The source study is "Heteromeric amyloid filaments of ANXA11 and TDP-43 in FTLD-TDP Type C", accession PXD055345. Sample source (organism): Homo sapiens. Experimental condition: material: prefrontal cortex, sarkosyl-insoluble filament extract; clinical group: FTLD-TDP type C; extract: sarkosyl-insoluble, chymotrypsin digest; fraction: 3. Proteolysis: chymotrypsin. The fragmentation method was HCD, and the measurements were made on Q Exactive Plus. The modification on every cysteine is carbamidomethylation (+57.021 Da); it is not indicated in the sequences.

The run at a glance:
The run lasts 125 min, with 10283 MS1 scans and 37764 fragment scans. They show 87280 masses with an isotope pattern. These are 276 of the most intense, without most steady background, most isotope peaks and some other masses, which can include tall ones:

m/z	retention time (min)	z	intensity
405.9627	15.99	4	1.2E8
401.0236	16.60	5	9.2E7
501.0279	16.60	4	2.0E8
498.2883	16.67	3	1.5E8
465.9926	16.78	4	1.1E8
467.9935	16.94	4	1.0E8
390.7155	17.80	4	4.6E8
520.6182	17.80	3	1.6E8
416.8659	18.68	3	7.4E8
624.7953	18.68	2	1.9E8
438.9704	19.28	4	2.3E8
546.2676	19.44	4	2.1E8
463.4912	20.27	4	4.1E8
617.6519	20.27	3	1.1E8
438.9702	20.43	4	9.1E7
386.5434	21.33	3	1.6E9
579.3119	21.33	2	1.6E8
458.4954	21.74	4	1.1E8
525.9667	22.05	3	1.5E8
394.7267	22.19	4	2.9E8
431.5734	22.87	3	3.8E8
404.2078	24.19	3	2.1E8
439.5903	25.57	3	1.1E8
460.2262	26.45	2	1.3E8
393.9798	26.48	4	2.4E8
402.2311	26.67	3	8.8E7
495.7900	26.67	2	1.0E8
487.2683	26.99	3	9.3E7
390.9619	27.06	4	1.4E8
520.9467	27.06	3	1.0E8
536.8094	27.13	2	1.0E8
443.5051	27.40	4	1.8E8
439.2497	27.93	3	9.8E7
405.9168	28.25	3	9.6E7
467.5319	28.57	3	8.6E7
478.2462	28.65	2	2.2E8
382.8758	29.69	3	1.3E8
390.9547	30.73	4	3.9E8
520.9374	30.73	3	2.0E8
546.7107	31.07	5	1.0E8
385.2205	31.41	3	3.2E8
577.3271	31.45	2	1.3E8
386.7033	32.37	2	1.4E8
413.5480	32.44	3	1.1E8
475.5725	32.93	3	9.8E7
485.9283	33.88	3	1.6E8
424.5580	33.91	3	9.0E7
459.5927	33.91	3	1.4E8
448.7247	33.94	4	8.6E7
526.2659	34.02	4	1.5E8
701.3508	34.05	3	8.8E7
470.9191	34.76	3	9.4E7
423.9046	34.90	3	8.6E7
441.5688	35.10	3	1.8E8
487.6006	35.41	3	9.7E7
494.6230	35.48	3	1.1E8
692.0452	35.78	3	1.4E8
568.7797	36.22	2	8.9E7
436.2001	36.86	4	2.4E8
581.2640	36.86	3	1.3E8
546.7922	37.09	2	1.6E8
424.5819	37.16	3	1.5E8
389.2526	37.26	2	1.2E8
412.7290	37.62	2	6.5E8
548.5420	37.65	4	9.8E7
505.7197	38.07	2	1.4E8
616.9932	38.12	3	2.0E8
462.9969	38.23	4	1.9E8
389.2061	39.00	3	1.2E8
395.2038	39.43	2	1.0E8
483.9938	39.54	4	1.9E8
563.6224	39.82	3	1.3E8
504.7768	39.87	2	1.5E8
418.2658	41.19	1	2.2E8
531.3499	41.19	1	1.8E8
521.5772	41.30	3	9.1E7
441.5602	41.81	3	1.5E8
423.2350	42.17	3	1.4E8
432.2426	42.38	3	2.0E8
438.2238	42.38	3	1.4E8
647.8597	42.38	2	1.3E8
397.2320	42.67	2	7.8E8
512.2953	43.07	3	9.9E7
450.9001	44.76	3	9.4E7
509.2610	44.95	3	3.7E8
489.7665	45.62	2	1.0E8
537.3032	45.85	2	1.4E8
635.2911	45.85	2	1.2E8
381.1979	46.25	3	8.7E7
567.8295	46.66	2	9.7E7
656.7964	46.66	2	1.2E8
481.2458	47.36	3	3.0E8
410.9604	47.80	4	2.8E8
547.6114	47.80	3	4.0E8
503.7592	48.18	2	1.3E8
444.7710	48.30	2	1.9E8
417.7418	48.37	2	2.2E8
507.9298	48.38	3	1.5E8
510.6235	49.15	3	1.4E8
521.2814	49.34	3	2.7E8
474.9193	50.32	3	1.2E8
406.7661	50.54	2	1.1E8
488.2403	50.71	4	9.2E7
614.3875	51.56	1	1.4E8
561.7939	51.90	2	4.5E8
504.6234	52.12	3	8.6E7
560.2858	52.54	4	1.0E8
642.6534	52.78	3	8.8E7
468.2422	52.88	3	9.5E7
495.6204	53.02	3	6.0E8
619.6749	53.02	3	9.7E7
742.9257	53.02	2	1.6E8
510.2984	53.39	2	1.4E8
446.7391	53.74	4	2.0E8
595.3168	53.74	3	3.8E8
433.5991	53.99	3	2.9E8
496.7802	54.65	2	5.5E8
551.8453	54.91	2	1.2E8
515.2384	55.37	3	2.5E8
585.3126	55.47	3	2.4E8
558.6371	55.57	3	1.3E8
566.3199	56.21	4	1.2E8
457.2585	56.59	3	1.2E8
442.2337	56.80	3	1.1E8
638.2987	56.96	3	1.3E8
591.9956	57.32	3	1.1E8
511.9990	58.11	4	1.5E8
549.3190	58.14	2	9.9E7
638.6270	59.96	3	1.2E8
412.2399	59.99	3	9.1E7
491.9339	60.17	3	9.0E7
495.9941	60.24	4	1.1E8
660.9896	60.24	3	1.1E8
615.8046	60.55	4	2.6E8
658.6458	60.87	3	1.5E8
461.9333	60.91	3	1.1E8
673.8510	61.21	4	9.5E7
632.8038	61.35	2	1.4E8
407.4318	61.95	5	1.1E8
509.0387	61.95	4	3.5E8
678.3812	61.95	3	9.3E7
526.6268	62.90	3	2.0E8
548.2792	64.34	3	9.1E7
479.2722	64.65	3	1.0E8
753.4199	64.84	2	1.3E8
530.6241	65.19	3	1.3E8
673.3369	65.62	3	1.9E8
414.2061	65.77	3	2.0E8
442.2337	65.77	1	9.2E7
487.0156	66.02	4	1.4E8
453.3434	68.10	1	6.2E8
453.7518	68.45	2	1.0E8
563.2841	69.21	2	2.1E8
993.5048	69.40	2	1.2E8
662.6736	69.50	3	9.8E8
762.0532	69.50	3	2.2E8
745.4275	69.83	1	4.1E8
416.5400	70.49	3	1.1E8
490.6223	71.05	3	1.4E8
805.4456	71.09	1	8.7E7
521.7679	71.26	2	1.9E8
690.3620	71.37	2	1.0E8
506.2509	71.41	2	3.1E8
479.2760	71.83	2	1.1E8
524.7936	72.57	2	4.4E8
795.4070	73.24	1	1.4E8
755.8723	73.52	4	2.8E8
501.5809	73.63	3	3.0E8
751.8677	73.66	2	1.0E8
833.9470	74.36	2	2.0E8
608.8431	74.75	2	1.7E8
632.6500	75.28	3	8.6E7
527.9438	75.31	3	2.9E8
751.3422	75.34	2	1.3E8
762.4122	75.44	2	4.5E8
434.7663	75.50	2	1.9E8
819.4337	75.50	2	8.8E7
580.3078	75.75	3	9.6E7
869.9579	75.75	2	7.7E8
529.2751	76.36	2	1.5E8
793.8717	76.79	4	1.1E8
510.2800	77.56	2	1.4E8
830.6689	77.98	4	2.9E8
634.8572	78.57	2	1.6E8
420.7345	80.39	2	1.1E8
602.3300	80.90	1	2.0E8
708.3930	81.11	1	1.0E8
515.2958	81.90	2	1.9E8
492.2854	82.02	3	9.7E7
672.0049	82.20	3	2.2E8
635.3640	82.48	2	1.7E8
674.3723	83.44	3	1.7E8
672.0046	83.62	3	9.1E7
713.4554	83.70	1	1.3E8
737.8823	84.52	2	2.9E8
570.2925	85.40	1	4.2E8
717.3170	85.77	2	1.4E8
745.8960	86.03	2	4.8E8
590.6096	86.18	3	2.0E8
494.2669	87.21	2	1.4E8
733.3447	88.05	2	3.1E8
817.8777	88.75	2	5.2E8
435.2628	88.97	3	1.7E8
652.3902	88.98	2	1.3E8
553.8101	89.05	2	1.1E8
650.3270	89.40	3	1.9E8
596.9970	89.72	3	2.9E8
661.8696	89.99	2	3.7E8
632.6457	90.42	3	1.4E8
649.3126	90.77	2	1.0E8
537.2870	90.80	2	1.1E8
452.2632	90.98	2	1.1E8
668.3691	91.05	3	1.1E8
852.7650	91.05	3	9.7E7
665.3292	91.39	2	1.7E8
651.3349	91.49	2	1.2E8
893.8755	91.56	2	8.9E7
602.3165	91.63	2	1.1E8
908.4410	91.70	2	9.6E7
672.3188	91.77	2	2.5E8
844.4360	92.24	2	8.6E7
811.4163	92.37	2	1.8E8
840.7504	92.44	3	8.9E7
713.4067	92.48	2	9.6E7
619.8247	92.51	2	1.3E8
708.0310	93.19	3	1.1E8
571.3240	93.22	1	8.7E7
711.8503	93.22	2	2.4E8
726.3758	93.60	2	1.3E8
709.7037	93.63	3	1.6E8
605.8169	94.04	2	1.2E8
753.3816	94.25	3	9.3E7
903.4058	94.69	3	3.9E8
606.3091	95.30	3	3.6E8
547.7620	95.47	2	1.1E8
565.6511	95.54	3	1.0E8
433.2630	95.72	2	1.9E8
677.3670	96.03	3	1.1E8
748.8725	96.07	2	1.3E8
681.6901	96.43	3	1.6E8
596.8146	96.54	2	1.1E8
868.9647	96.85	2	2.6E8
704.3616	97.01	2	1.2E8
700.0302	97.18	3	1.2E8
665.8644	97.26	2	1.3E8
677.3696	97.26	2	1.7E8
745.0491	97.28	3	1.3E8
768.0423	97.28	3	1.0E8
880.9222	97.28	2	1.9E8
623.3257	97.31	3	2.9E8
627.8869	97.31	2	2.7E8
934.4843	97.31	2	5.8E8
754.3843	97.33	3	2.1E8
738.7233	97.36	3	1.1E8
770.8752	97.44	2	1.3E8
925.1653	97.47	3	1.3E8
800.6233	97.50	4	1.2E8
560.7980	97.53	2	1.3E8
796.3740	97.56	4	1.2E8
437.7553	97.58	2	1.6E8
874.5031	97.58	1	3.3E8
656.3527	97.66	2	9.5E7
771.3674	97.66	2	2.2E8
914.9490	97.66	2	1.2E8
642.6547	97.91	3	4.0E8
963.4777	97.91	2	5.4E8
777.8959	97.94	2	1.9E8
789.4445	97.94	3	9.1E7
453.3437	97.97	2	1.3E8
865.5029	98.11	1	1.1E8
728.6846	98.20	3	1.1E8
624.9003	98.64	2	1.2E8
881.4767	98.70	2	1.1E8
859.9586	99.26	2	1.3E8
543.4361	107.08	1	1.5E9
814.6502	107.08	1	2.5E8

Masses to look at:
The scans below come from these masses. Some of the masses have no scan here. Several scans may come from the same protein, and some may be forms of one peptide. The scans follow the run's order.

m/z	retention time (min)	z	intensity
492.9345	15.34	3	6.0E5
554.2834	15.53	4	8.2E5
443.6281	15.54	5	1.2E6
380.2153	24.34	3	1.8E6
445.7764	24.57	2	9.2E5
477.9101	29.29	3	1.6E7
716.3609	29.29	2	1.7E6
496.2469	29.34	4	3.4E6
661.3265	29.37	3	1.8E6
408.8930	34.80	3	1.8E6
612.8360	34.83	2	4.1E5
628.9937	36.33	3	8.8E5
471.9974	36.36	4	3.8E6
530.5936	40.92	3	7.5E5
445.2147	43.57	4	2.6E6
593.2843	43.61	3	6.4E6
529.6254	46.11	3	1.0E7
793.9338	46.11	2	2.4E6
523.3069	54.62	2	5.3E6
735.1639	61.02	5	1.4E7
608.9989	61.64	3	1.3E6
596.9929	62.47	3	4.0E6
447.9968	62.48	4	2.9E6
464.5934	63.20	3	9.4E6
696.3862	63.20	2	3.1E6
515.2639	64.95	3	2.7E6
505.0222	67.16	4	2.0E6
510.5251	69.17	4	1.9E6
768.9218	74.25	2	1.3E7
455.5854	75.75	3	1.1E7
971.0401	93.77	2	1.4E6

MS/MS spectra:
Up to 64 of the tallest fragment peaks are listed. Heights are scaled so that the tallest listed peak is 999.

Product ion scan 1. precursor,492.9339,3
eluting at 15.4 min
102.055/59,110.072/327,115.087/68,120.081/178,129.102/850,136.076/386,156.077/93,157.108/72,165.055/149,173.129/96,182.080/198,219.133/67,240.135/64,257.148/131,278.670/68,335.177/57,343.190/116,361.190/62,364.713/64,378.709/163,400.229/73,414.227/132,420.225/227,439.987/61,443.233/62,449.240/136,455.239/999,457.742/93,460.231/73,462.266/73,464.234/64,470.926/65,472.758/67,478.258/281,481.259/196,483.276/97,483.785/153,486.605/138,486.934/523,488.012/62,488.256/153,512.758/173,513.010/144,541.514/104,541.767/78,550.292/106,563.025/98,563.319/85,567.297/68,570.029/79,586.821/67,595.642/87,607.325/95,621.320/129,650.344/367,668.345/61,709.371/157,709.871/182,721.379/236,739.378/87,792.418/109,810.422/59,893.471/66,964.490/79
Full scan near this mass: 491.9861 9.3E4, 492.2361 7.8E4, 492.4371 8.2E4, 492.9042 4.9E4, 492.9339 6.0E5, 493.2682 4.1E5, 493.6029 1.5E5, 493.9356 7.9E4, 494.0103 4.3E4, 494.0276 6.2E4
Candidate: RRAEATAASTSRSL, very high
Source protein: Synaptosomal-associated protein 29 (SNAP29, O95721)
Explained peaks: 219.133 y2, 462.266 y4, 563.319 y5, 650.344 y6, 721.379 y7, 361.190 y7(2+), 792.418 y8, 893.471 y9, 964.490 y10, 157.108 b2(2+), 257.148 b4(2+), 343.190 b6(2+), 378.709 b7(2+), 414.227 b8(2+), 457.742 b9(2+), 567.297 b5-NH3, 668.345 b6-NH3, 739.378 b7-NH3, 810.422 b8-NH3, 621.320 b12-NH3(2+), 486.934 prec-H2O(3+), 102.055 immonium E

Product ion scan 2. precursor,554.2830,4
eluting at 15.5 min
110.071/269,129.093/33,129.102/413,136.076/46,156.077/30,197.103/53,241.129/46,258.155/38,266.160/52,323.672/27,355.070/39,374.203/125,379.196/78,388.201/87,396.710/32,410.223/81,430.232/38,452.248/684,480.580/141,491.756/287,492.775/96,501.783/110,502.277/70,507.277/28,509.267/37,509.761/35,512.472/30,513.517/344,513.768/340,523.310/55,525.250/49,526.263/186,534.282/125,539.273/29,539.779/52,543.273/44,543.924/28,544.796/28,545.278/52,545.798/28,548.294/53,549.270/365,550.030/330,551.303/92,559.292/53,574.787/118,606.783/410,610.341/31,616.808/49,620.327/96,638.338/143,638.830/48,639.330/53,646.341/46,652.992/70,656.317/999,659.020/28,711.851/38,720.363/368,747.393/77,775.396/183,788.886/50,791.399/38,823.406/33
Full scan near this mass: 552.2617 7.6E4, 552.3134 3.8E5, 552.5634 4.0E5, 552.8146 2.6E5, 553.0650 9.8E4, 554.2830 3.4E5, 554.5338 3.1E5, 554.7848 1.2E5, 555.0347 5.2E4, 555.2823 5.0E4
Candidate: TRHGVSHKVDDSSGSIGRRY, high
Source protein: Glycine--tRNA ligase (GARS1, P41250)
Explained peaks: 491.756 y9(2+), 549.270 y10(2+), 606.783 y11(2+), 656.317 y12(2+), 720.363 y13(2+), 480.580 y13(3+), 788.886 y14(2+), 526.263 y14(3+), 652.992 y18(3+), 258.155 b2, 551.303 b5, 638.338 b6, 775.396 b7, 388.201 b7(2+), 452.248 b8(2+), 501.783 b9(2+), 559.292 b10(2+), 616.808 b11(2+), 711.851 y13-NH3(2+), 241.129 b2-NH3, 534.282 b5-NH3, 620.327 b6-H2O, 379.196 b7-H2O(2+), 492.775 b9-H2O(2+), 823.406 b16-H2O(2+), 523.310 a5, 610.341 a6, 550.030 prec-NH3(4+), 266.160 int(HK), 110.071 immonium H, 136.076 immonium Y

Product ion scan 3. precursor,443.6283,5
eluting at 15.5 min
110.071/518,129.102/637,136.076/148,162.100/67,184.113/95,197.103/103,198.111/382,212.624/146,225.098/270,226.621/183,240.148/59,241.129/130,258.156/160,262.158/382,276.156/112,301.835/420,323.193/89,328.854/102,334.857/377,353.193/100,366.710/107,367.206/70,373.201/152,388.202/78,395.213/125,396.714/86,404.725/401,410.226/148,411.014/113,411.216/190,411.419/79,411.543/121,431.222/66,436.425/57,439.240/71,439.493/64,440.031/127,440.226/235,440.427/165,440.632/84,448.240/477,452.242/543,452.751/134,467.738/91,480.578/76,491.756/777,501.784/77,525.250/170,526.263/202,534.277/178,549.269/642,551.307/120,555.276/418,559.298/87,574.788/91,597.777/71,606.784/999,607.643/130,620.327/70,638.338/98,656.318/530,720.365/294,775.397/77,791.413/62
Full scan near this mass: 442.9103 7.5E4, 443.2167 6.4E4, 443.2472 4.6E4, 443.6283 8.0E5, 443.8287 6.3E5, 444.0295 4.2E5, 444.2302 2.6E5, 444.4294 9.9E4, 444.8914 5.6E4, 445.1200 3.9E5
Same neutral mass as scan 2, in a different charge state and at about the same time. The peaks in common include scan 2's b10(2+), y9(2+), y10(2+), y11(2+), y12(2+), y13(2+), y13(3+) and y14(3+).
Candidate: TRHGVSHKVDDSSGSIGRRY, very high
Source protein: Glycine--tRNA ligase (GARS1, P41250)
Explained peaks: 404.725 y7(2+), 448.240 y8(2+), 491.756 y9(2+), 549.269 y10(2+), 606.784 y11(2+), 656.318 y12(2+), 720.365 y13(2+), 480.578 y13(3+), 526.263 y14(3+), 258.156 b2, 395.213 b3, 198.111 b3(2+), 452.242 b4, 226.621 b4(2+), 551.307 b5, 276.156 b5(2+), 638.338 b6, 775.397 b7, 388.202 b7(2+), 301.835 b8(3+), 501.784 b9(2+), 334.857 b9(3+), 559.298 b10(2+), 373.201 b10(3+), 411.543 b11(3+), 555.276 b16(3+), 367.206 y6-H2O(2+), 791.413 y7-NH3, 439.240 y8-H2O(2+), 597.777 y11-H2O(2+), 240.148 b2-H2O, 241.129 b2-NH3, 534.277 b5-NH3, 620.327 b6-H2O, 440.031 prec-H2O(5+), 440.226 prec-NH3(5+), 197.103 int(SH-CO), 225.098 int(SH), 353.193 int(SHK), 110.071 immonium H, 136.076 immonium Y, 440.427 prec-NH3(5+)+i

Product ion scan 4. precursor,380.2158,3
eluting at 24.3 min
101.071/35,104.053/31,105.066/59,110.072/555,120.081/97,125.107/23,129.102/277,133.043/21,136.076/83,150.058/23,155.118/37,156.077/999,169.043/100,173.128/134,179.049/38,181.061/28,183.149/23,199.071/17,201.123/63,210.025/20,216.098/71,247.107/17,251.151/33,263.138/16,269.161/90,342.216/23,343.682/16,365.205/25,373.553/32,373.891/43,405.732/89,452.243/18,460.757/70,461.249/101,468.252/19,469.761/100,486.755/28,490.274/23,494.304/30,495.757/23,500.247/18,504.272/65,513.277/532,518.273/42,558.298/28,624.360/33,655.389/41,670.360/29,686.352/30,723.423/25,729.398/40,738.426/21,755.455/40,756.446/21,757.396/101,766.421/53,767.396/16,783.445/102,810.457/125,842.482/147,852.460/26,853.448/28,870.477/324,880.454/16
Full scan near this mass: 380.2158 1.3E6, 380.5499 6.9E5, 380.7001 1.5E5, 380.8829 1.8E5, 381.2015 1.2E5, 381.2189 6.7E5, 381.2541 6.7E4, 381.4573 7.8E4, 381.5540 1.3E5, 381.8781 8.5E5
Candidate: LSQSVRQALH, very high
Source protein: Delta-1-pyrroline-5-carboxylate synthase (ALDH18A1, P54886)
Explained peaks: 156.077 y1, 269.161 y2, 468.252 y4, 624.360 y5, 723.423 y6, 810.457 y7, 405.732 y7(2+), 469.761 y8(2+), 513.277 y9(2+), 201.123 b2, 870.477 b8, 251.151 y2-H2O, 460.757 y8-H2O(2+), 461.249 y8-NH3(2+), 504.272 y9-H2O(2+), 852.460 b8-H2O, 853.448 b8-NH3, 173.128 a2, 842.482 a8, 216.098 int(SQ), 101.071 immonium Q, 110.072 immonium H

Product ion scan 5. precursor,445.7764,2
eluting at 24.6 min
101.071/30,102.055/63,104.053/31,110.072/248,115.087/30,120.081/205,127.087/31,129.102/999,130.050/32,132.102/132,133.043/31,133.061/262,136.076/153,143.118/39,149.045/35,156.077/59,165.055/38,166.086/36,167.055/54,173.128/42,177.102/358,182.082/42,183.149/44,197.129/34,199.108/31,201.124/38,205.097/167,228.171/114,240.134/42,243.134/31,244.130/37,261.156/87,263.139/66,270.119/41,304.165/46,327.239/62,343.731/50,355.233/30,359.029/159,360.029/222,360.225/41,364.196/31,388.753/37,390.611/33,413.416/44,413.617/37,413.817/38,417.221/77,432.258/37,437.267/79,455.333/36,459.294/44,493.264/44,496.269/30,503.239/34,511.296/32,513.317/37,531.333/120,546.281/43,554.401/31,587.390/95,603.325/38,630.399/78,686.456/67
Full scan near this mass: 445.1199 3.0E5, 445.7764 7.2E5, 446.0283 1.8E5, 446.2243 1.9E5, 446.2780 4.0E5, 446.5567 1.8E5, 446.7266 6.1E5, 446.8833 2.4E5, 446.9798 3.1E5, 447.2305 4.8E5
Candidate: GFVKVVKN, very high
Source protein: Large ribosomal subunit protein uL18 (RPL5, P46777)
Explained peaks: 133.061 y1, 261.156 y2, 360.225 y3, 459.294 y4, 587.390 y5, 686.456 y6, 343.731 y6(2+), 205.097 b2, 304.165 b3, 432.258 b4, 531.333 b5, 630.399 b6, 244.130 y2-NH3, 513.317 b5-H2O, 177.102 a2, 437.267 prec-NH3(2+), 327.239 int(VKV), 455.333 int(KVVK), 120.081 immonium F

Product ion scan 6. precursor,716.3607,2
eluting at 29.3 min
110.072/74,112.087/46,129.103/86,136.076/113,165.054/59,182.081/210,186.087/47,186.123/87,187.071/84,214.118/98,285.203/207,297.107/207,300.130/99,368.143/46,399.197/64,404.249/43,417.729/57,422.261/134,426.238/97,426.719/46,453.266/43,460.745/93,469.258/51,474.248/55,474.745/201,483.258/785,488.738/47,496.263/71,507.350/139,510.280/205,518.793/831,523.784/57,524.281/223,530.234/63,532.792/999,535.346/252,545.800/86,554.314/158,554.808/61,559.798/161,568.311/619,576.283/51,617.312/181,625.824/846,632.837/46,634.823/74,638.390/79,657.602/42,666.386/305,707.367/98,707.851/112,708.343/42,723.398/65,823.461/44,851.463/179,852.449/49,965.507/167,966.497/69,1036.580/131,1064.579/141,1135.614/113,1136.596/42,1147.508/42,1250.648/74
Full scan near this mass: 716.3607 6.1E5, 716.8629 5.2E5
Candidate: RKHIMGQNVADY, very high
Source protein: Large ribosomal subunit protein uL18 (RPL5, P46777)
Explained peaks: 182.081 y1, 297.107 y2, 368.143 y3, 1147.508 y10, 285.203 b2, 422.261 b3, 535.346 b4, 666.386 b5, 851.463 b7, 426.238 b7(2+), 965.507 b8, 483.258 b8(2+), 1064.579 b9, 532.792 b9(2+), 1135.614 b10, 568.311 b10(2+), 1250.648 b11, 625.824 b11(2+), 404.249 b3-H2O, 474.248 b8-H2O(2+), 474.745 b8-NH3(2+), 523.784 b9-H2O(2+), 524.281 b9-NH3(2+), 559.798 b10-NH3(2+), 617.312 b11-NH3(2+), 507.350 a4, 638.390 a5, 1036.580 a9, 707.851 prec-NH3(2+), 186.087 int(GQ), 186.123 int(NV-CO), 187.071 int(AD), 214.118 int(NV), 300.130 int(GQN), 399.197 int(GQNV), 110.072 immonium H, 112.087 immonium R-NH3, 136.076 immonium Y

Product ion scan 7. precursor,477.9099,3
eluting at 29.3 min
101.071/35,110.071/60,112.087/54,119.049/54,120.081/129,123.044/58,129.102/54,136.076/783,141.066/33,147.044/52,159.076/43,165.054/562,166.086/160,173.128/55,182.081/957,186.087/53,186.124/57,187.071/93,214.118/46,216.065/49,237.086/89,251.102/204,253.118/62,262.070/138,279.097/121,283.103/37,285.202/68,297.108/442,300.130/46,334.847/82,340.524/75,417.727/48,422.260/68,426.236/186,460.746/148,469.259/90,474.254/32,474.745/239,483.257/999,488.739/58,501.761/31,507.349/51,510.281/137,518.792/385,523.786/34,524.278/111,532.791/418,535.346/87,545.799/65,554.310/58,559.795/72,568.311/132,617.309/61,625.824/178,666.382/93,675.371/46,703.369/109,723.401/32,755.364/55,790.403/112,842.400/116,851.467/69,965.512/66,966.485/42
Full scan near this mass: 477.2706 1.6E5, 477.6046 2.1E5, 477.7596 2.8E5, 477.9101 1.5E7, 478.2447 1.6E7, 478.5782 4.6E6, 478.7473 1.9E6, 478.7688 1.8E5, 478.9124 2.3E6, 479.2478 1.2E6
Same neutral mass as scan 6, in a different charge state and at about the same time. Recurring here: scan 6's b7(2+), b8, b8(2+), b9(2+), b10(2+), b11(2+), y1 and y2.
Candidate: RKHIMGQNVADY, very high
Source protein: Large ribosomal subunit protein uL18 (RPL5, P46777)
Explained peaks: 182.081 y1, 297.108 y2, 285.202 b2, 422.260 b3, 535.346 b4, 666.382 b5, 723.401 b6, 851.467 b7, 426.236 b7(2+), 965.512 b8, 483.257 b8(2+), 532.791 b9(2+), 568.311 b10(2+), 625.824 b11(2+), 279.097 y2-H2O, 417.727 b7-NH3(2+), 474.254 b8-H2O(2+), 474.745 b8-NH3(2+), 523.786 b9-H2O(2+), 524.278 b9-NH3(2+), 559.795 b10-NH3(2+), 617.309 b11-NH3(2+), 507.349 a4, 159.076 int(AD-CO), 186.087 int(GQ), 186.124 int(NV-CO), 187.071 int(AD), 214.118 int(NV), 300.130 int(GQN), 510.281 int(KHIM), 101.071 immonium Q, 110.071 immonium H, 112.087 immonium R-NH3, 136.076 immonium Y

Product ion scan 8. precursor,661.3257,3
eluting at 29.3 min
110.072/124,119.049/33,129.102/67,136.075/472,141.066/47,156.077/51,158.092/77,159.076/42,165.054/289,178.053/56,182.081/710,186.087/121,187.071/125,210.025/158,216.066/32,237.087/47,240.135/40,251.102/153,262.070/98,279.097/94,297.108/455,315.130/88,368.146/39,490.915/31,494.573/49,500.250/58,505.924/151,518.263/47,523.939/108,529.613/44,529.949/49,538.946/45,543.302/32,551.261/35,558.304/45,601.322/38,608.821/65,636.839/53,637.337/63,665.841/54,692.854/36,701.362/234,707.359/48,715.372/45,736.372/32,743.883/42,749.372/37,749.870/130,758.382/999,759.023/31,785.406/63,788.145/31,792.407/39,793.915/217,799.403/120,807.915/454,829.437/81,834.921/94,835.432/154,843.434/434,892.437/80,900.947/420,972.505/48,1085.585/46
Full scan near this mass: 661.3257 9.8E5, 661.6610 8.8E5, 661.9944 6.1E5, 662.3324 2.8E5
Compared with scan 7, this peptide measures about 550.25 Da heavier. Recurring here: scan 7's y1 and y2. Shifted by that mass, divided by the ion's charge: that scan's b3 to 972.505 (b8 here), b4 to 1085.585 (b9 here), b7(2+) to 701.362 (b12(2+) here), b8(2+) to 758.382 (b13(2+) here), b9(2+) to 807.915 (b14(2+) here).
Candidate: NAEVHRKHIMGQNVADY, very high
Source protein: Large ribosomal subunit protein uL18 (RPL5, P46777)
Explained peaks: 182.081 y1, 297.108 y2, 368.146 y3, 186.087 b2, 315.130 b3, 551.261 b5, 707.359 b6, 972.505 b8, 1085.585 b9, 543.302 b9(2+), 608.821 b10(2+), 637.337 b11(2+), 701.362 b12(2+), 758.382 b13(2+), 807.915 b14(2+), 843.434 b15(2+), 900.947 b16(2+), 279.097 y2-H2O, 692.854 b12-NH3(2+), 749.372 b13-H2O(2+), 749.870 b13-NH3(2+), 799.403 b14-NH3(2+), 834.921 b15-NH3(2+), 892.437 b16-NH3(2+), 158.092 a2, 159.076 int(AD-CO), 187.071 int(AD), 110.072 immonium H, 136.075 immonium Y

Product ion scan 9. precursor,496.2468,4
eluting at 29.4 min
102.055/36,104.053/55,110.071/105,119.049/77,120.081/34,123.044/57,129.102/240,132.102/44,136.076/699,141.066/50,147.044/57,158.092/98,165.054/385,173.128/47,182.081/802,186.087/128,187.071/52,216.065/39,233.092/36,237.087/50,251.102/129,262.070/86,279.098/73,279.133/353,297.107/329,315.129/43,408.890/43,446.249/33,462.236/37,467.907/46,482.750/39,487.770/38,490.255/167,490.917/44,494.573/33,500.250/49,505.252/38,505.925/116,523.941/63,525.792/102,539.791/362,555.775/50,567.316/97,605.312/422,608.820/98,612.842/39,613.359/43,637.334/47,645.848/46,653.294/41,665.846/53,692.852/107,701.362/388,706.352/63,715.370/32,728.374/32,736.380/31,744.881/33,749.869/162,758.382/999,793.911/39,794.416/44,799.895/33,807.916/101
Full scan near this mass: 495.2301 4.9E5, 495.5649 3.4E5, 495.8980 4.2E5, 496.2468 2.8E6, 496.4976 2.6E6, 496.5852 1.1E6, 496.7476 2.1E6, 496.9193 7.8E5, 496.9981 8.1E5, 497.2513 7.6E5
Same neutral mass as scan 8, in a different charge state and at about the same time. The peaks in common include that scan's b3, b10(2+), b11(2+), b12(2+), b13(2+), b14(2+), y1 and y2.
Candidate: NAEVHRKHIMGQNVADY, very high
Source protein: Large ribosomal subunit protein uL18 (RPL5, P46777)
Explained peaks: 182.081 y1, 297.107 y2, 186.087 b2, 315.129 b3, 608.820 b10(2+), 637.334 b11(2+), 701.362 b12(2+), 467.907 b12(3+), 758.382 b13(2+), 505.925 b13(3+), 807.916 b14(2+), 279.098 y2-H2O, 692.852 b12-NH3(2+), 749.869 b13-NH3(2+), 158.092 a2, 187.071 int(AD), 102.055 immonium E, 104.053 immonium M, 110.071 immonium H, 136.076 immonium Y

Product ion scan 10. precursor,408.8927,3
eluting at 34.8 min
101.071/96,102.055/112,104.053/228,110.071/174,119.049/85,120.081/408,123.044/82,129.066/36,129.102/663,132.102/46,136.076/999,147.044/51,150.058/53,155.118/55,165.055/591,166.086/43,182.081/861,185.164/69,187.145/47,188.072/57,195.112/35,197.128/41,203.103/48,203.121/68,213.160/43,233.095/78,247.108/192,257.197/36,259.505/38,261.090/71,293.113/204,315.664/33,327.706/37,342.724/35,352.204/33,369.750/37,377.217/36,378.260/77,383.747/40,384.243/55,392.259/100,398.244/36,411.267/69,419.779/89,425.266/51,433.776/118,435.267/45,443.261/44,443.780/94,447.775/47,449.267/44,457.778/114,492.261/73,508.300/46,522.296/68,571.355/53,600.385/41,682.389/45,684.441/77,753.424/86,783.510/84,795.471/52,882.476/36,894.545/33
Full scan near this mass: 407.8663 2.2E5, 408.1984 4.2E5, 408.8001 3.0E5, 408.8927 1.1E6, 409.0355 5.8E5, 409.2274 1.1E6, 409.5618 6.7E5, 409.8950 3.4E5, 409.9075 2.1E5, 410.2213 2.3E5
Candidate: KKDAKLVMEY, very high
Source protein: Glycine--tRNA ligase (GARS1, P41250)
Explained peaks: 182.081 y1, 257.197 b2, 129.102 b2(2+), 443.261 b4, 571.355 b5, 684.441 b6, 342.724 b6(2+), 783.510 b7, 392.259 b7(2+), 457.778 b8(2+), 522.296 b9(2+), 293.113 y2-H2O, 383.747 b7-NH3(2+), 449.267 b8-NH3(2+), 185.164 int(LV-CO), 213.160 int(LV), 233.095 int(ME-CO), 261.090 int(ME), 102.055 immonium E, 104.053 immonium M, 136.076 immonium Y

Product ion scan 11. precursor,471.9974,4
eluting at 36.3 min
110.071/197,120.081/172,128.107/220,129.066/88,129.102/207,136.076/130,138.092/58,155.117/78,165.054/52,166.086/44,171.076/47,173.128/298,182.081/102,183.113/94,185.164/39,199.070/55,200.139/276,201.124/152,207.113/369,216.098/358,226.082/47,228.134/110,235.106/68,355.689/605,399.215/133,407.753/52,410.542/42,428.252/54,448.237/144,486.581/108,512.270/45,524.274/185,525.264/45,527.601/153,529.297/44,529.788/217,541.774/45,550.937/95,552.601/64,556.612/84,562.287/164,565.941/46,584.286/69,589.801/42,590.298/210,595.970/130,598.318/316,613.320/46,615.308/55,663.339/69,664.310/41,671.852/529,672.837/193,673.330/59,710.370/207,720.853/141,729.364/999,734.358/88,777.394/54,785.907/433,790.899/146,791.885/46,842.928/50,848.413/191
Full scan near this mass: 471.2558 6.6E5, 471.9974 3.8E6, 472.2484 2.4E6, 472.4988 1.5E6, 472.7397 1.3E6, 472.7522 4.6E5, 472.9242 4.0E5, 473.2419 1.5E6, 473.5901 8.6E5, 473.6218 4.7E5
Candidate: VTNLDFHDEQKRRNL, very high
Source protein: Delta-1-pyrroline-5-carboxylate synthase (ALDH18A1, P54886)
Explained peaks: 407.753 y6(2+), 529.788 y8(2+), 598.318 y9(2+), 399.215 y9(3+), 671.852 y10(2+), 448.237 y10(3+), 729.364 y11(2+), 486.581 y11(3+), 785.907 y12(2+), 524.274 y12(3+), 842.928 y13(2+), 562.287 y13(3+), 595.970 y14(3+), 201.124 b2, 428.252 b4, 664.310 b11(2+), 228.134 y2-H2O, 589.801 y9-NH3(2+), 663.339 y10-NH3(2+), 720.853 y11-NH3(2+), 777.394 y12-NH3(2+), 183.113 b2-H2O, 525.264 b5-H2O, 173.128 a2, 216.098 int(TN), 110.071 immonium H, 120.081 immonium F

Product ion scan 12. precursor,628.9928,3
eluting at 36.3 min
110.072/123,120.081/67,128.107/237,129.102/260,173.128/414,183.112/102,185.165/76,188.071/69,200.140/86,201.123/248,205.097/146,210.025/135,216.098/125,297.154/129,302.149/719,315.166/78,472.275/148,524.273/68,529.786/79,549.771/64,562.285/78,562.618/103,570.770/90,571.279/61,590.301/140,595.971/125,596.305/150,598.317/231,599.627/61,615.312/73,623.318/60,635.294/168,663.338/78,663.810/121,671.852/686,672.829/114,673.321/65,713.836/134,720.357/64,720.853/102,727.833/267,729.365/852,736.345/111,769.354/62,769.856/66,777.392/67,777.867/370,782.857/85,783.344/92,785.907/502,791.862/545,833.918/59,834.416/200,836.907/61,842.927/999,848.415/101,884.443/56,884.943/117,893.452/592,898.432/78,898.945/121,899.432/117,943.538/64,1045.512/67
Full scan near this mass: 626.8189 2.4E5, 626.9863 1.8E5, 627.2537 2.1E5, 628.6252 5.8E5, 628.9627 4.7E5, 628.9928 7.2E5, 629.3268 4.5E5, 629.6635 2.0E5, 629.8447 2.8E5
The same neutral mass as scan 11, in a different charge state and at about the same time. The peaks in common include that scan's y9(2+), y10(2+), y11(2+), y12(2+), y12(3+), y13(2+), y13(3+) and y14(3+).
Candidate: VTNLDFHDEQKRRNL, very high
Source protein: Delta-1-pyrroline-5-carboxylate synthase (ALDH18A1, P54886)
Explained peaks: 943.538 y7, 472.275 y7(2+), 529.786 y8(2+), 598.317 y9(2+), 671.852 y10(2+), 729.365 y11(2+), 785.907 y12(2+), 524.273 y12(3+), 842.927 y13(2+), 562.285 y13(3+), 893.452 y14(2+), 595.971 y14(3+), 201.123 b2, 315.166 b3, 663.338 y10-NH3(2+), 720.357 y11-H2O(2+), 720.853 y11-NH3(2+), 777.392 y12-NH3(2+), 833.918 y13-H2O(2+), 834.416 y13-NH3(2+), 884.443 y14-H2O(2+), 884.943 y14-NH3(2+), 183.112 b2-H2O, 297.154 b3-H2O, 673.321 b6-NH3, 173.128 a2, 623.318 prec-NH3(3+), 216.098 int(TN), 110.072 immonium H, 120.081 immonium F, 562.618 y13(3+)+i, 596.305 y14(3+)+i

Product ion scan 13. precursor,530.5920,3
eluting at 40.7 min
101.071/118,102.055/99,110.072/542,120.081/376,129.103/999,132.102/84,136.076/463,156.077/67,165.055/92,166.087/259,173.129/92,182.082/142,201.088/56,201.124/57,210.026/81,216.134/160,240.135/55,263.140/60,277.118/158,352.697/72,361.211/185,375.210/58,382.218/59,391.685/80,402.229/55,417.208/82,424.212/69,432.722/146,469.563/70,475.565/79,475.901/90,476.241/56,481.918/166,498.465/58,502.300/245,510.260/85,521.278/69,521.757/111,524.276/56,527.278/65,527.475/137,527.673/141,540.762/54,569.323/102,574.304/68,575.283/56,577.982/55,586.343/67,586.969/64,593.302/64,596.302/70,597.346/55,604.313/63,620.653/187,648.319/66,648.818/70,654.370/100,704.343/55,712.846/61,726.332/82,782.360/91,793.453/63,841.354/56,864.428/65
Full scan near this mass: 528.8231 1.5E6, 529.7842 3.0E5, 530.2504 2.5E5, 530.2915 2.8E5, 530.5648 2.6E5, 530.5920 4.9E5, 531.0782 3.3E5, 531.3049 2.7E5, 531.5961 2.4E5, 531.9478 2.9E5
Candidate: KRFPGYDSESKEF, very high
Source protein: Large ribosomal subunit protein uL18 (RPL5, P46777)
Explained peaks: 166.087 y1, 510.260 y4, 726.332 y6, 841.354 y7, 586.343 b5, 375.210 b6(2+), 864.428 b7, 432.722 b7(2+), 476.241 b8(2+), 540.762 b9(2+), 648.319 b11(2+), 712.846 b12(2+), 277.118 y2-H2O, 569.323 b5-NH3, 424.212 b7-NH3(2+), 704.343 b12-NH3(2+), 102.055 immonium E, 120.081 immonium F, 136.076 immonium Y, 648.818 b11(2+)+i

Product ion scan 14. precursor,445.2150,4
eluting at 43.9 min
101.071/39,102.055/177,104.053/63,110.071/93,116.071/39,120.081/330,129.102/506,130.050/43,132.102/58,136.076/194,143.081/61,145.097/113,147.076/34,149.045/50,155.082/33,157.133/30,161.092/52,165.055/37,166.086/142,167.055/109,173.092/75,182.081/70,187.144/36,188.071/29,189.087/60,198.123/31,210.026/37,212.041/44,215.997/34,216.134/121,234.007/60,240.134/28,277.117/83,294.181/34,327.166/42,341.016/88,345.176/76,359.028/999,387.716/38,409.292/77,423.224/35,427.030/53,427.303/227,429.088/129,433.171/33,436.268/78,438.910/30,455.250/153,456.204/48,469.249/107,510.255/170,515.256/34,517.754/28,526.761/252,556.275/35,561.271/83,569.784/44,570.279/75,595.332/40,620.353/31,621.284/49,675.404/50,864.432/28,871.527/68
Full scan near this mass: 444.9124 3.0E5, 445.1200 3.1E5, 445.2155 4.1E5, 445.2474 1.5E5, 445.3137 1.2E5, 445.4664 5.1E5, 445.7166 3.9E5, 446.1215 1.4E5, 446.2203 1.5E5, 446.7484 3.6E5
Against scan 13, the neutral mass is about 188.08 Da heavier. The peaks in common include scan 13's y1 and y4. Moved by the same mass, divided by the ion's charge: scan 13's b6(2+) to 469.249 (b8(2+) here), b7(2+) to 526.761 (b9(2+) here), b8(2+) to 570.279 (b10(2+) here).
Candidate: STKRFPGYDSESKEF, very high
Source protein: Large ribosomal subunit protein uL18 (RPL5, P46777)
Explained peaks: 166.086 y1, 423.224 y3, 510.255 y4, 189.087 b2, 620.353 b5, 387.716 b7(2+), 469.249 b8(2+), 526.761 b9(2+), 570.279 b10(2+), 277.117 y2-H2O, 621.284 y5-H2O, 517.754 b9-H2O(2+), 561.271 b10-H2O(2+), 161.092 a2, 327.166 int(ESK-H2O), 345.176 int(ESK), 433.171 int(PGYD), 102.055 immonium E, 120.081 immonium F, 136.076 immonium Y

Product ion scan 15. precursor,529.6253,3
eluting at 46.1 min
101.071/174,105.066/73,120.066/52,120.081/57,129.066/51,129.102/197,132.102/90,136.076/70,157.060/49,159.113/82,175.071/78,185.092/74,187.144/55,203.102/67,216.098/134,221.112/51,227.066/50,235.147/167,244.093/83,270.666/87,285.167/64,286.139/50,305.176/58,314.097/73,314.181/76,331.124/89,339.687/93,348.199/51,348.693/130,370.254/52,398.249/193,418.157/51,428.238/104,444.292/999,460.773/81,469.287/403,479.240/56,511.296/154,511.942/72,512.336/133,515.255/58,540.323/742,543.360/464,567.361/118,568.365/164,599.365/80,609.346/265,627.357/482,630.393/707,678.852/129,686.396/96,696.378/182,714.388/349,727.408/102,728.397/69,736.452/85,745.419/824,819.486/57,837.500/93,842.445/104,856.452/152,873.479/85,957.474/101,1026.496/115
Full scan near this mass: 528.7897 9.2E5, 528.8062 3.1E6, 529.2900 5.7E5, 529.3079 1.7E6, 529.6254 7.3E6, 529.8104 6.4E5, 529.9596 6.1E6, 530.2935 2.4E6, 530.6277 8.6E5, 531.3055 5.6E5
Candidate: RQIAASSQDSVGRVL, very high
Source protein: Delta-1-pyrroline-5-carboxylate synthase (ALDH18A1, P54886)
Explained peaks: 132.102 y1, 444.292 y4, 543.360 y5, 630.393 y6, 745.419 y7, 873.479 y8, 285.167 b2, 398.249 b3, 469.287 b4, 235.147 b4(2+), 540.323 b5, 270.666 b5(2+), 627.357 b6, 314.181 b6(2+), 714.388 b7, 842.445 b8, 957.474 b9, 479.240 b9(2+), 678.852 b13(2+), 727.408 y7-H2O, 856.452 y8-NH3, 428.238 y8-H2O(2+), 609.346 b6-H2O, 305.176 b6-H2O(2+), 696.378 b7-H2O, 348.693 b7-H2O(2+), 1026.496 b10-H2O, 370.254 a3, 599.365 a6, 686.396 a7, 157.060 int(SS-H2O), 175.071 int(SS), 216.098 int(SQ), 244.093 int(QD), 331.124 int(SQD), 418.157 int(SSQD), 101.071 immonium Q

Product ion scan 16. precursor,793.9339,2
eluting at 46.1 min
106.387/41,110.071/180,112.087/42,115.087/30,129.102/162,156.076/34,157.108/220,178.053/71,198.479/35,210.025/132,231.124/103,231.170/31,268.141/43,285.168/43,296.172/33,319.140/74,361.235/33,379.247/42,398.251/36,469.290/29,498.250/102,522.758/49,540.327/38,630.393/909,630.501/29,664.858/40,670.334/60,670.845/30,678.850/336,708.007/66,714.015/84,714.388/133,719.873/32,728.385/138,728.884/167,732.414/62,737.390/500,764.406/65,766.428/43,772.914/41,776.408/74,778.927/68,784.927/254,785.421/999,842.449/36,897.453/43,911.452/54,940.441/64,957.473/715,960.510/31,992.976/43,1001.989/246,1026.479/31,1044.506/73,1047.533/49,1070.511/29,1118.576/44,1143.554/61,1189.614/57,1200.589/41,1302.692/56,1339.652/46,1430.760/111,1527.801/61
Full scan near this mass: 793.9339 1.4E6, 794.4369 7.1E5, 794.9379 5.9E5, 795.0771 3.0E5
The same neutral mass as scan 15, in a different charge state and at about the same time. The peaks in common include scan 15's b3, b4, b5, b7, b8, b9, b13(2+) and y6.
Candidate: RQIAASSQDSVGRVL, very high
Source protein: Delta-1-pyrroline-5-carboxylate synthase (ALDH18A1, P54886)
Explained peaks: 231.170 y2, 630.393 y6, 960.510 y9, 1047.533 y10, 1118.576 y11, 1189.614 y12, 1302.692 y13, 1430.760 y14, 285.168 b2, 398.251 b3, 469.290 b4, 540.327 b5, 714.388 b7, 842.449 b8, 957.473 b9, 1044.506 b10, 522.758 b10(2+), 1200.589 b12, 678.850 b13(2+), 728.385 b14(2+), 268.141 b2-NH3, 940.441 b9-NH3, 670.334 b13-NH3(2+), 719.873 b14-NH3(2+), 784.927 prec-H2O(2+), 785.421 prec-NH3(2+), 112.087 immonium R-NH3, 728.884 b14(2+)+i

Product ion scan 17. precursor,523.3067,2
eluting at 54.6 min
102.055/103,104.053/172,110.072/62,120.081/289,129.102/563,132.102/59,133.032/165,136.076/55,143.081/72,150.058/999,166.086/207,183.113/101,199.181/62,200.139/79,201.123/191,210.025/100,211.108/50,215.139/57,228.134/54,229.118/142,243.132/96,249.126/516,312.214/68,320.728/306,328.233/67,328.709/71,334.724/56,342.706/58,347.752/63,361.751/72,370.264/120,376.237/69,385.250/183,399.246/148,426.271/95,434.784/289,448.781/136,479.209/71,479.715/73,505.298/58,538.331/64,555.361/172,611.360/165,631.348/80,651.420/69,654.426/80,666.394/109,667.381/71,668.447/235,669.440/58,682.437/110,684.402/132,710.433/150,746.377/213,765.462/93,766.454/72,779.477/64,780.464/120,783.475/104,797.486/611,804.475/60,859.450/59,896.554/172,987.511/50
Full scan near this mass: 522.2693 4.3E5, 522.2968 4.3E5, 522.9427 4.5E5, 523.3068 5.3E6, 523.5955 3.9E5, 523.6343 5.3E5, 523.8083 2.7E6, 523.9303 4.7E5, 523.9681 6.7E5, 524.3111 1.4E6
Candidate: KAKNLIEVM, very high
Source protein: Sorting and assembly machinery component 50 homolog (SAMM50, Q9Y512)
Explained peaks: 150.058 y1, 249.126 y2, 200.139 b2, 328.233 b3, 555.361 b5, 668.447 b6, 334.724 b6(2+), 797.486 b7, 399.246 b7(2+), 896.554 b8, 448.781 b8(2+), 183.113 b2-NH3, 538.331 b5-NH3, 651.420 b6-NH3, 779.477 b7-H2O, 780.464 b7-NH3, 201.123 int(EV-CO), 211.108 int(EV-H2O), 215.139 int(IE-CO), 228.134 int(NL), 229.118 int(EV), 243.132 int(IE), 102.055 immonium E, 104.053 immonium M

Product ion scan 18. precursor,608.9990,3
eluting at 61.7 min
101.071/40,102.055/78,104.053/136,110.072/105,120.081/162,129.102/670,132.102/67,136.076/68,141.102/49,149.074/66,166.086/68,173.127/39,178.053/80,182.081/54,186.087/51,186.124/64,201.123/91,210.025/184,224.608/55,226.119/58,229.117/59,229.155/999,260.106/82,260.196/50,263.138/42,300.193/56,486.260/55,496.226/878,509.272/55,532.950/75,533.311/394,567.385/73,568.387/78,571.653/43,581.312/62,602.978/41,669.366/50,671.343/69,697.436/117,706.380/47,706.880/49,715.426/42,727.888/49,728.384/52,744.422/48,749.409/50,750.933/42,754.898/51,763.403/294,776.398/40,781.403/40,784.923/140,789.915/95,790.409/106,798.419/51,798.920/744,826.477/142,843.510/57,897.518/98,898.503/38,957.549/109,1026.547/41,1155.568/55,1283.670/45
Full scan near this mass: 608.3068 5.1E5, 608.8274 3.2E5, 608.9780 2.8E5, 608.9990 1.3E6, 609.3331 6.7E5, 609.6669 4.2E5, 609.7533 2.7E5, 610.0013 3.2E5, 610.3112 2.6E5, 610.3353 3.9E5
Candidate: ANKKDLEEAEGRLAAPL, very high
Source protein: Delta-1-pyrroline-5-carboxylate synthase (ALDH18A1, P54886)
Explained peaks: 132.102 y1, 229.155 y2, 300.193 y3, 697.436 y7, 826.477 y8, 897.518 y9, 186.087 b2, 671.343 b12(2+), 727.888 b13(2+), 763.403 b14(2+), 798.920 b15(2+), 789.915 b15-H2O(2+), 790.409 b15-NH3(2+), 102.055 immonium E, 728.384 b13(2+)+i

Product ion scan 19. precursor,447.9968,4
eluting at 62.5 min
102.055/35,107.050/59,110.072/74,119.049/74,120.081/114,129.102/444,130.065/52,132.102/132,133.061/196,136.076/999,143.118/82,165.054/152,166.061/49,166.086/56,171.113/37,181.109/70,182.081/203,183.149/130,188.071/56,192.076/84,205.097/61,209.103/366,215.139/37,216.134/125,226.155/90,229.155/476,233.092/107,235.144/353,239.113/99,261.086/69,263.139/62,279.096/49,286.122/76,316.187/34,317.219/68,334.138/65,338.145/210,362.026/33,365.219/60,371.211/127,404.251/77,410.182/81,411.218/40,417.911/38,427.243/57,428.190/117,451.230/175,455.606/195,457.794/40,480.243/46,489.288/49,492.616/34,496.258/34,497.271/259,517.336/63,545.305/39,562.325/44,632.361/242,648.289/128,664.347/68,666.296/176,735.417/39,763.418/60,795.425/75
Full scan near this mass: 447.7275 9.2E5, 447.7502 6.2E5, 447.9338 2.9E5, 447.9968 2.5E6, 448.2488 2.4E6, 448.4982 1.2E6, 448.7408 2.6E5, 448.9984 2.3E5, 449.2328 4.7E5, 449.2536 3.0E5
Candidate: AHELPKYGVKVGLTNY, high
Source protein: Large ribosomal subunit protein uL18 (RPL5, P46777)
Explained peaks: 182.081 y1, 209.103 b2, 338.145 b3, 451.230 b4, 427.243 b12(3+), 279.096 y2-NH3, 411.218 b7-H2O(2+), 181.109 a2, 545.305 int(PKYGV), 102.055 immonium E, 110.072 immonium H, 136.076 immonium Y

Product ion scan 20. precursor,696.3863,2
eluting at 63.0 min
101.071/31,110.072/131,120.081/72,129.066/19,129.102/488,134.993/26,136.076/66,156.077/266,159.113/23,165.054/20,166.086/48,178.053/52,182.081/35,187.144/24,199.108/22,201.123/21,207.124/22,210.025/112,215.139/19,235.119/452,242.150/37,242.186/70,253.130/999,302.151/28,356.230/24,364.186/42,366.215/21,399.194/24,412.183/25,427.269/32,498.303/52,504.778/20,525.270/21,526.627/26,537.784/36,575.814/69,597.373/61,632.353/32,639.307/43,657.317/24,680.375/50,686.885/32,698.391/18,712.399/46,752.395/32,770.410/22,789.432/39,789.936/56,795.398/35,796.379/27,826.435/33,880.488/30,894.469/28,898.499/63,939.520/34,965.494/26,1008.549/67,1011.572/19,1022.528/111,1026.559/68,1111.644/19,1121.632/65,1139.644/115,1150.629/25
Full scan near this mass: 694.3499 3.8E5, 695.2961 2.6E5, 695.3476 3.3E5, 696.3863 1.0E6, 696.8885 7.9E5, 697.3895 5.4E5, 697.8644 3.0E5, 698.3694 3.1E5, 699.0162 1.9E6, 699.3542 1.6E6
Candidate: GALKGAVDGGLSIPH, very high
Source protein: Large ribosomal subunit protein uL18 (RPL5, P46777)
Explained peaks: 156.077 y1, 253.130 y2, 366.215 y3, 680.375 y7, 795.398 y8, 894.469 y9, 1022.528 y11, 1150.629 y12, 575.814 y12(2+), 632.353 y13(2+), 129.066 b2, 242.150 b3, 427.269 b5, 498.303 b6, 597.373 b7, 712.399 b8, 826.435 b10, 939.520 b11, 1026.559 b12, 1139.644 b13, 235.119 y2-H2O, 752.395 b9-NH3, 1008.549 b12-H2O, 504.778 b12-H2O(2+), 1121.632 b13-H2O, 101.071 a2, 1111.644 a13, 201.123 int(LS), 242.186 int(LK), 356.230 int(KGAV), 110.072 immonium H

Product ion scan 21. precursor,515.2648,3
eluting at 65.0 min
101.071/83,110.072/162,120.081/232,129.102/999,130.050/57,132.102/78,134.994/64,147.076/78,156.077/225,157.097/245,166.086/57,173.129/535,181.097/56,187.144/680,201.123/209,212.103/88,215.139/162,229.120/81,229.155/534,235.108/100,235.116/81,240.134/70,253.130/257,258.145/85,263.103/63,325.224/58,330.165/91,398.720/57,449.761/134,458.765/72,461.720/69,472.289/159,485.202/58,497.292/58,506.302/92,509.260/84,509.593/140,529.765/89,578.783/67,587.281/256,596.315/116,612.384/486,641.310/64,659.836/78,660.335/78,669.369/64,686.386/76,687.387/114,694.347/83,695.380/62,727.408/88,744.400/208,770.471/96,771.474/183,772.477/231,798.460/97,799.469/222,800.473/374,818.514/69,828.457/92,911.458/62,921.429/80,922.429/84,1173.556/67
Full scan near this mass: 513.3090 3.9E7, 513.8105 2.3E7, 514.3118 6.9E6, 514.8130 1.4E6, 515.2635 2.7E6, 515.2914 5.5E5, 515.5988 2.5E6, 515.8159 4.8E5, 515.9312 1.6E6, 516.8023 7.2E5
Candidate: GVTIDFDTVNKTPH, very high
Source protein: Glycine--tRNA ligase (GARS1, P41250)
Explained peaks: 156.077 y1, 253.130 y2, 596.315 y5, 695.380 y6, 398.720 y7(2+), 911.458 y8, 529.765 y9(2+), 1173.556 y10, 587.281 y10(2+), 694.347 y12(2+), 157.097 b2, 258.145 b3, 240.134 b3-H2O, 129.102 a2, 509.260 prec-H2O(3+), 509.593 prec-NH3(3+), 330.165 int(TID), 110.072 immonium H, 120.081 immonium F

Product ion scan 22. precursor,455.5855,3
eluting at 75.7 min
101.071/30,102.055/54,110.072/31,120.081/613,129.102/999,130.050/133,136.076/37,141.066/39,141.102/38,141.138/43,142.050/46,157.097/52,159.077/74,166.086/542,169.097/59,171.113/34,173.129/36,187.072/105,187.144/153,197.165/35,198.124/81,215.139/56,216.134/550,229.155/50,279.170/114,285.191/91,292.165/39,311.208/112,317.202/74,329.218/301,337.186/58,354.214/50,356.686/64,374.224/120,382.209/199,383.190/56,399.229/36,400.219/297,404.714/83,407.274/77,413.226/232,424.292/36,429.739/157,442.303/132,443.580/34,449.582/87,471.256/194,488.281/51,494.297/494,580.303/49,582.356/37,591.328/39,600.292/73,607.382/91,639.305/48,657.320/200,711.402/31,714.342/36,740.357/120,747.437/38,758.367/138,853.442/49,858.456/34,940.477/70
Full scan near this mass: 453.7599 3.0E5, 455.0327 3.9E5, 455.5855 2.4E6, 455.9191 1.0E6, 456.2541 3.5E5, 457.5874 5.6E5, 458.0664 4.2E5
Candidate: EENSKLGSKLIF, low
Source protein: Zinc finger protein 891 (ZNF891, A8MT65), if the peptide is right
Explained peaks: 166.086 y1, 279.170 y2, 607.382 y5, 758.367 b7, 740.357 b7-H2O, 591.328 b11-H2O(2+), 102.055 a1, 449.582 prec-H2O(3+), 311.208 int(SKL-H2O), 329.218 int(SKL), 442.303 int(SKLI), 120.081 immonium F

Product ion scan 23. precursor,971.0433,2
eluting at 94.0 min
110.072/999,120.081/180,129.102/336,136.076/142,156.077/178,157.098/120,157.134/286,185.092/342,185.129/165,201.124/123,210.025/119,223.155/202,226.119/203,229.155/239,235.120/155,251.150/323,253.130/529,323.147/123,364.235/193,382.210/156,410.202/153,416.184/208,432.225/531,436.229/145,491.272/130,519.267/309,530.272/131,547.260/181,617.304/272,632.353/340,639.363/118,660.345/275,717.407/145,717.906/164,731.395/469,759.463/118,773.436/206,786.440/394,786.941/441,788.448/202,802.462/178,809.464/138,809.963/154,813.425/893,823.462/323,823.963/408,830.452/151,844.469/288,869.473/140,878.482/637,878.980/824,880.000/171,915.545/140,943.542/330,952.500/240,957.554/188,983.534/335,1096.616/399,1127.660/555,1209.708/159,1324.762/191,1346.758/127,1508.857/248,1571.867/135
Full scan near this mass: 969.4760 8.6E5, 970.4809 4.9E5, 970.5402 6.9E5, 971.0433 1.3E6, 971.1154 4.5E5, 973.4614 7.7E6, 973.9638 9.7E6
Candidate: no confident match

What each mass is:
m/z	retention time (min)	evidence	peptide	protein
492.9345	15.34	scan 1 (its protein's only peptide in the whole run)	RRAEATAASTSRSL	SNAP29 (rests on one peptide)
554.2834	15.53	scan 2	TRHGVSHKVDDSSGSIGRRY	GARS1
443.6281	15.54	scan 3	TRHGVSHKVDDSSGSIGRRY	GARS1
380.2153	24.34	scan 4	LSQSVRQALH	ALDH18A1
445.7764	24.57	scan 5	GFVKVVKN	RPL5
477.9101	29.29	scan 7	RKHIMGQNVADY	RPL5
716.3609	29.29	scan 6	RKHIMGQNVADY	RPL5
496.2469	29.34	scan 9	NAEVHRKHIMGQNVADY	RPL5
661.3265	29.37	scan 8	NAEVHRKHIMGQNVADY	RPL5
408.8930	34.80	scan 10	KKDAKLVMEY	GARS1
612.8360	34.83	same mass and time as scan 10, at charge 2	KKDAKLVMEY	GARS1
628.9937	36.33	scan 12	VTNLDFHDEQKRRNL	ALDH18A1
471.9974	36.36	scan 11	VTNLDFHDEQKRRNL	ALDH18A1
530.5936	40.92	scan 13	KRFPGYDSESKEF	RPL5
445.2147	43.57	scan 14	STKRFPGYDSESKEF	RPL5
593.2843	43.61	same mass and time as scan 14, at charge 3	STKRFPGYDSESKEF	RPL5
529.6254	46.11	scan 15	RQIAASSQDSVGRVL	ALDH18A1
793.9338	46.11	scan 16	RQIAASSQDSVGRVL	ALDH18A1
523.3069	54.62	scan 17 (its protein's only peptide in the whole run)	KAKNLIEVM	SAMM50 (rests on one peptide)
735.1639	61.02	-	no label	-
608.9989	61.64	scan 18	ANKKDLEEAEGRLAAPL	ALDH18A1
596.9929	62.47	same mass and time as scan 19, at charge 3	AHELPKYGVKVGLTNY	RPL5
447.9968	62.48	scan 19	AHELPKYGVKVGLTNY	RPL5
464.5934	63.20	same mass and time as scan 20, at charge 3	GALKGAVDGGLSIPH	RPL5
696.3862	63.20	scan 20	GALKGAVDGGLSIPH	RPL5
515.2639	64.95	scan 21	GVTIDFDTVNKTPH	GARS1
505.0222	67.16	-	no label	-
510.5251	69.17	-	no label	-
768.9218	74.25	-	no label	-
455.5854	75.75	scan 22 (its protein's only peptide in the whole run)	EENSKLGSKLIF (uncertain)	ZNF891, if the peptide is right (rests on one peptide)
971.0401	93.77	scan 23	no label	-

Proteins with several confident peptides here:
- Scans 2, 3, 10 and 21: 3 peptides of Glycine--tRNA ligase (GARS1, P41250). These scans cover residues 509-518, 639-658 and 669-682 of its 739 residues.
- Scans 4, 11, 12, 15, 16 and 18: 4 peptides of Delta-1-pyrroline-5-carboxylate synthase (ALDH18A1, P54886). These scans cover residues 133-142, 189-203, 406-422 and 441-455 of its 795 residues.
- Scans 5, 6, 7, 8, 9, 13, 14, 19 and 20: 7 peptides of Large ribosomal subunit protein uL18 (RPL5, P46777). These scans cover residues 2-9, 80-95 and 161-207 of its 297 residues.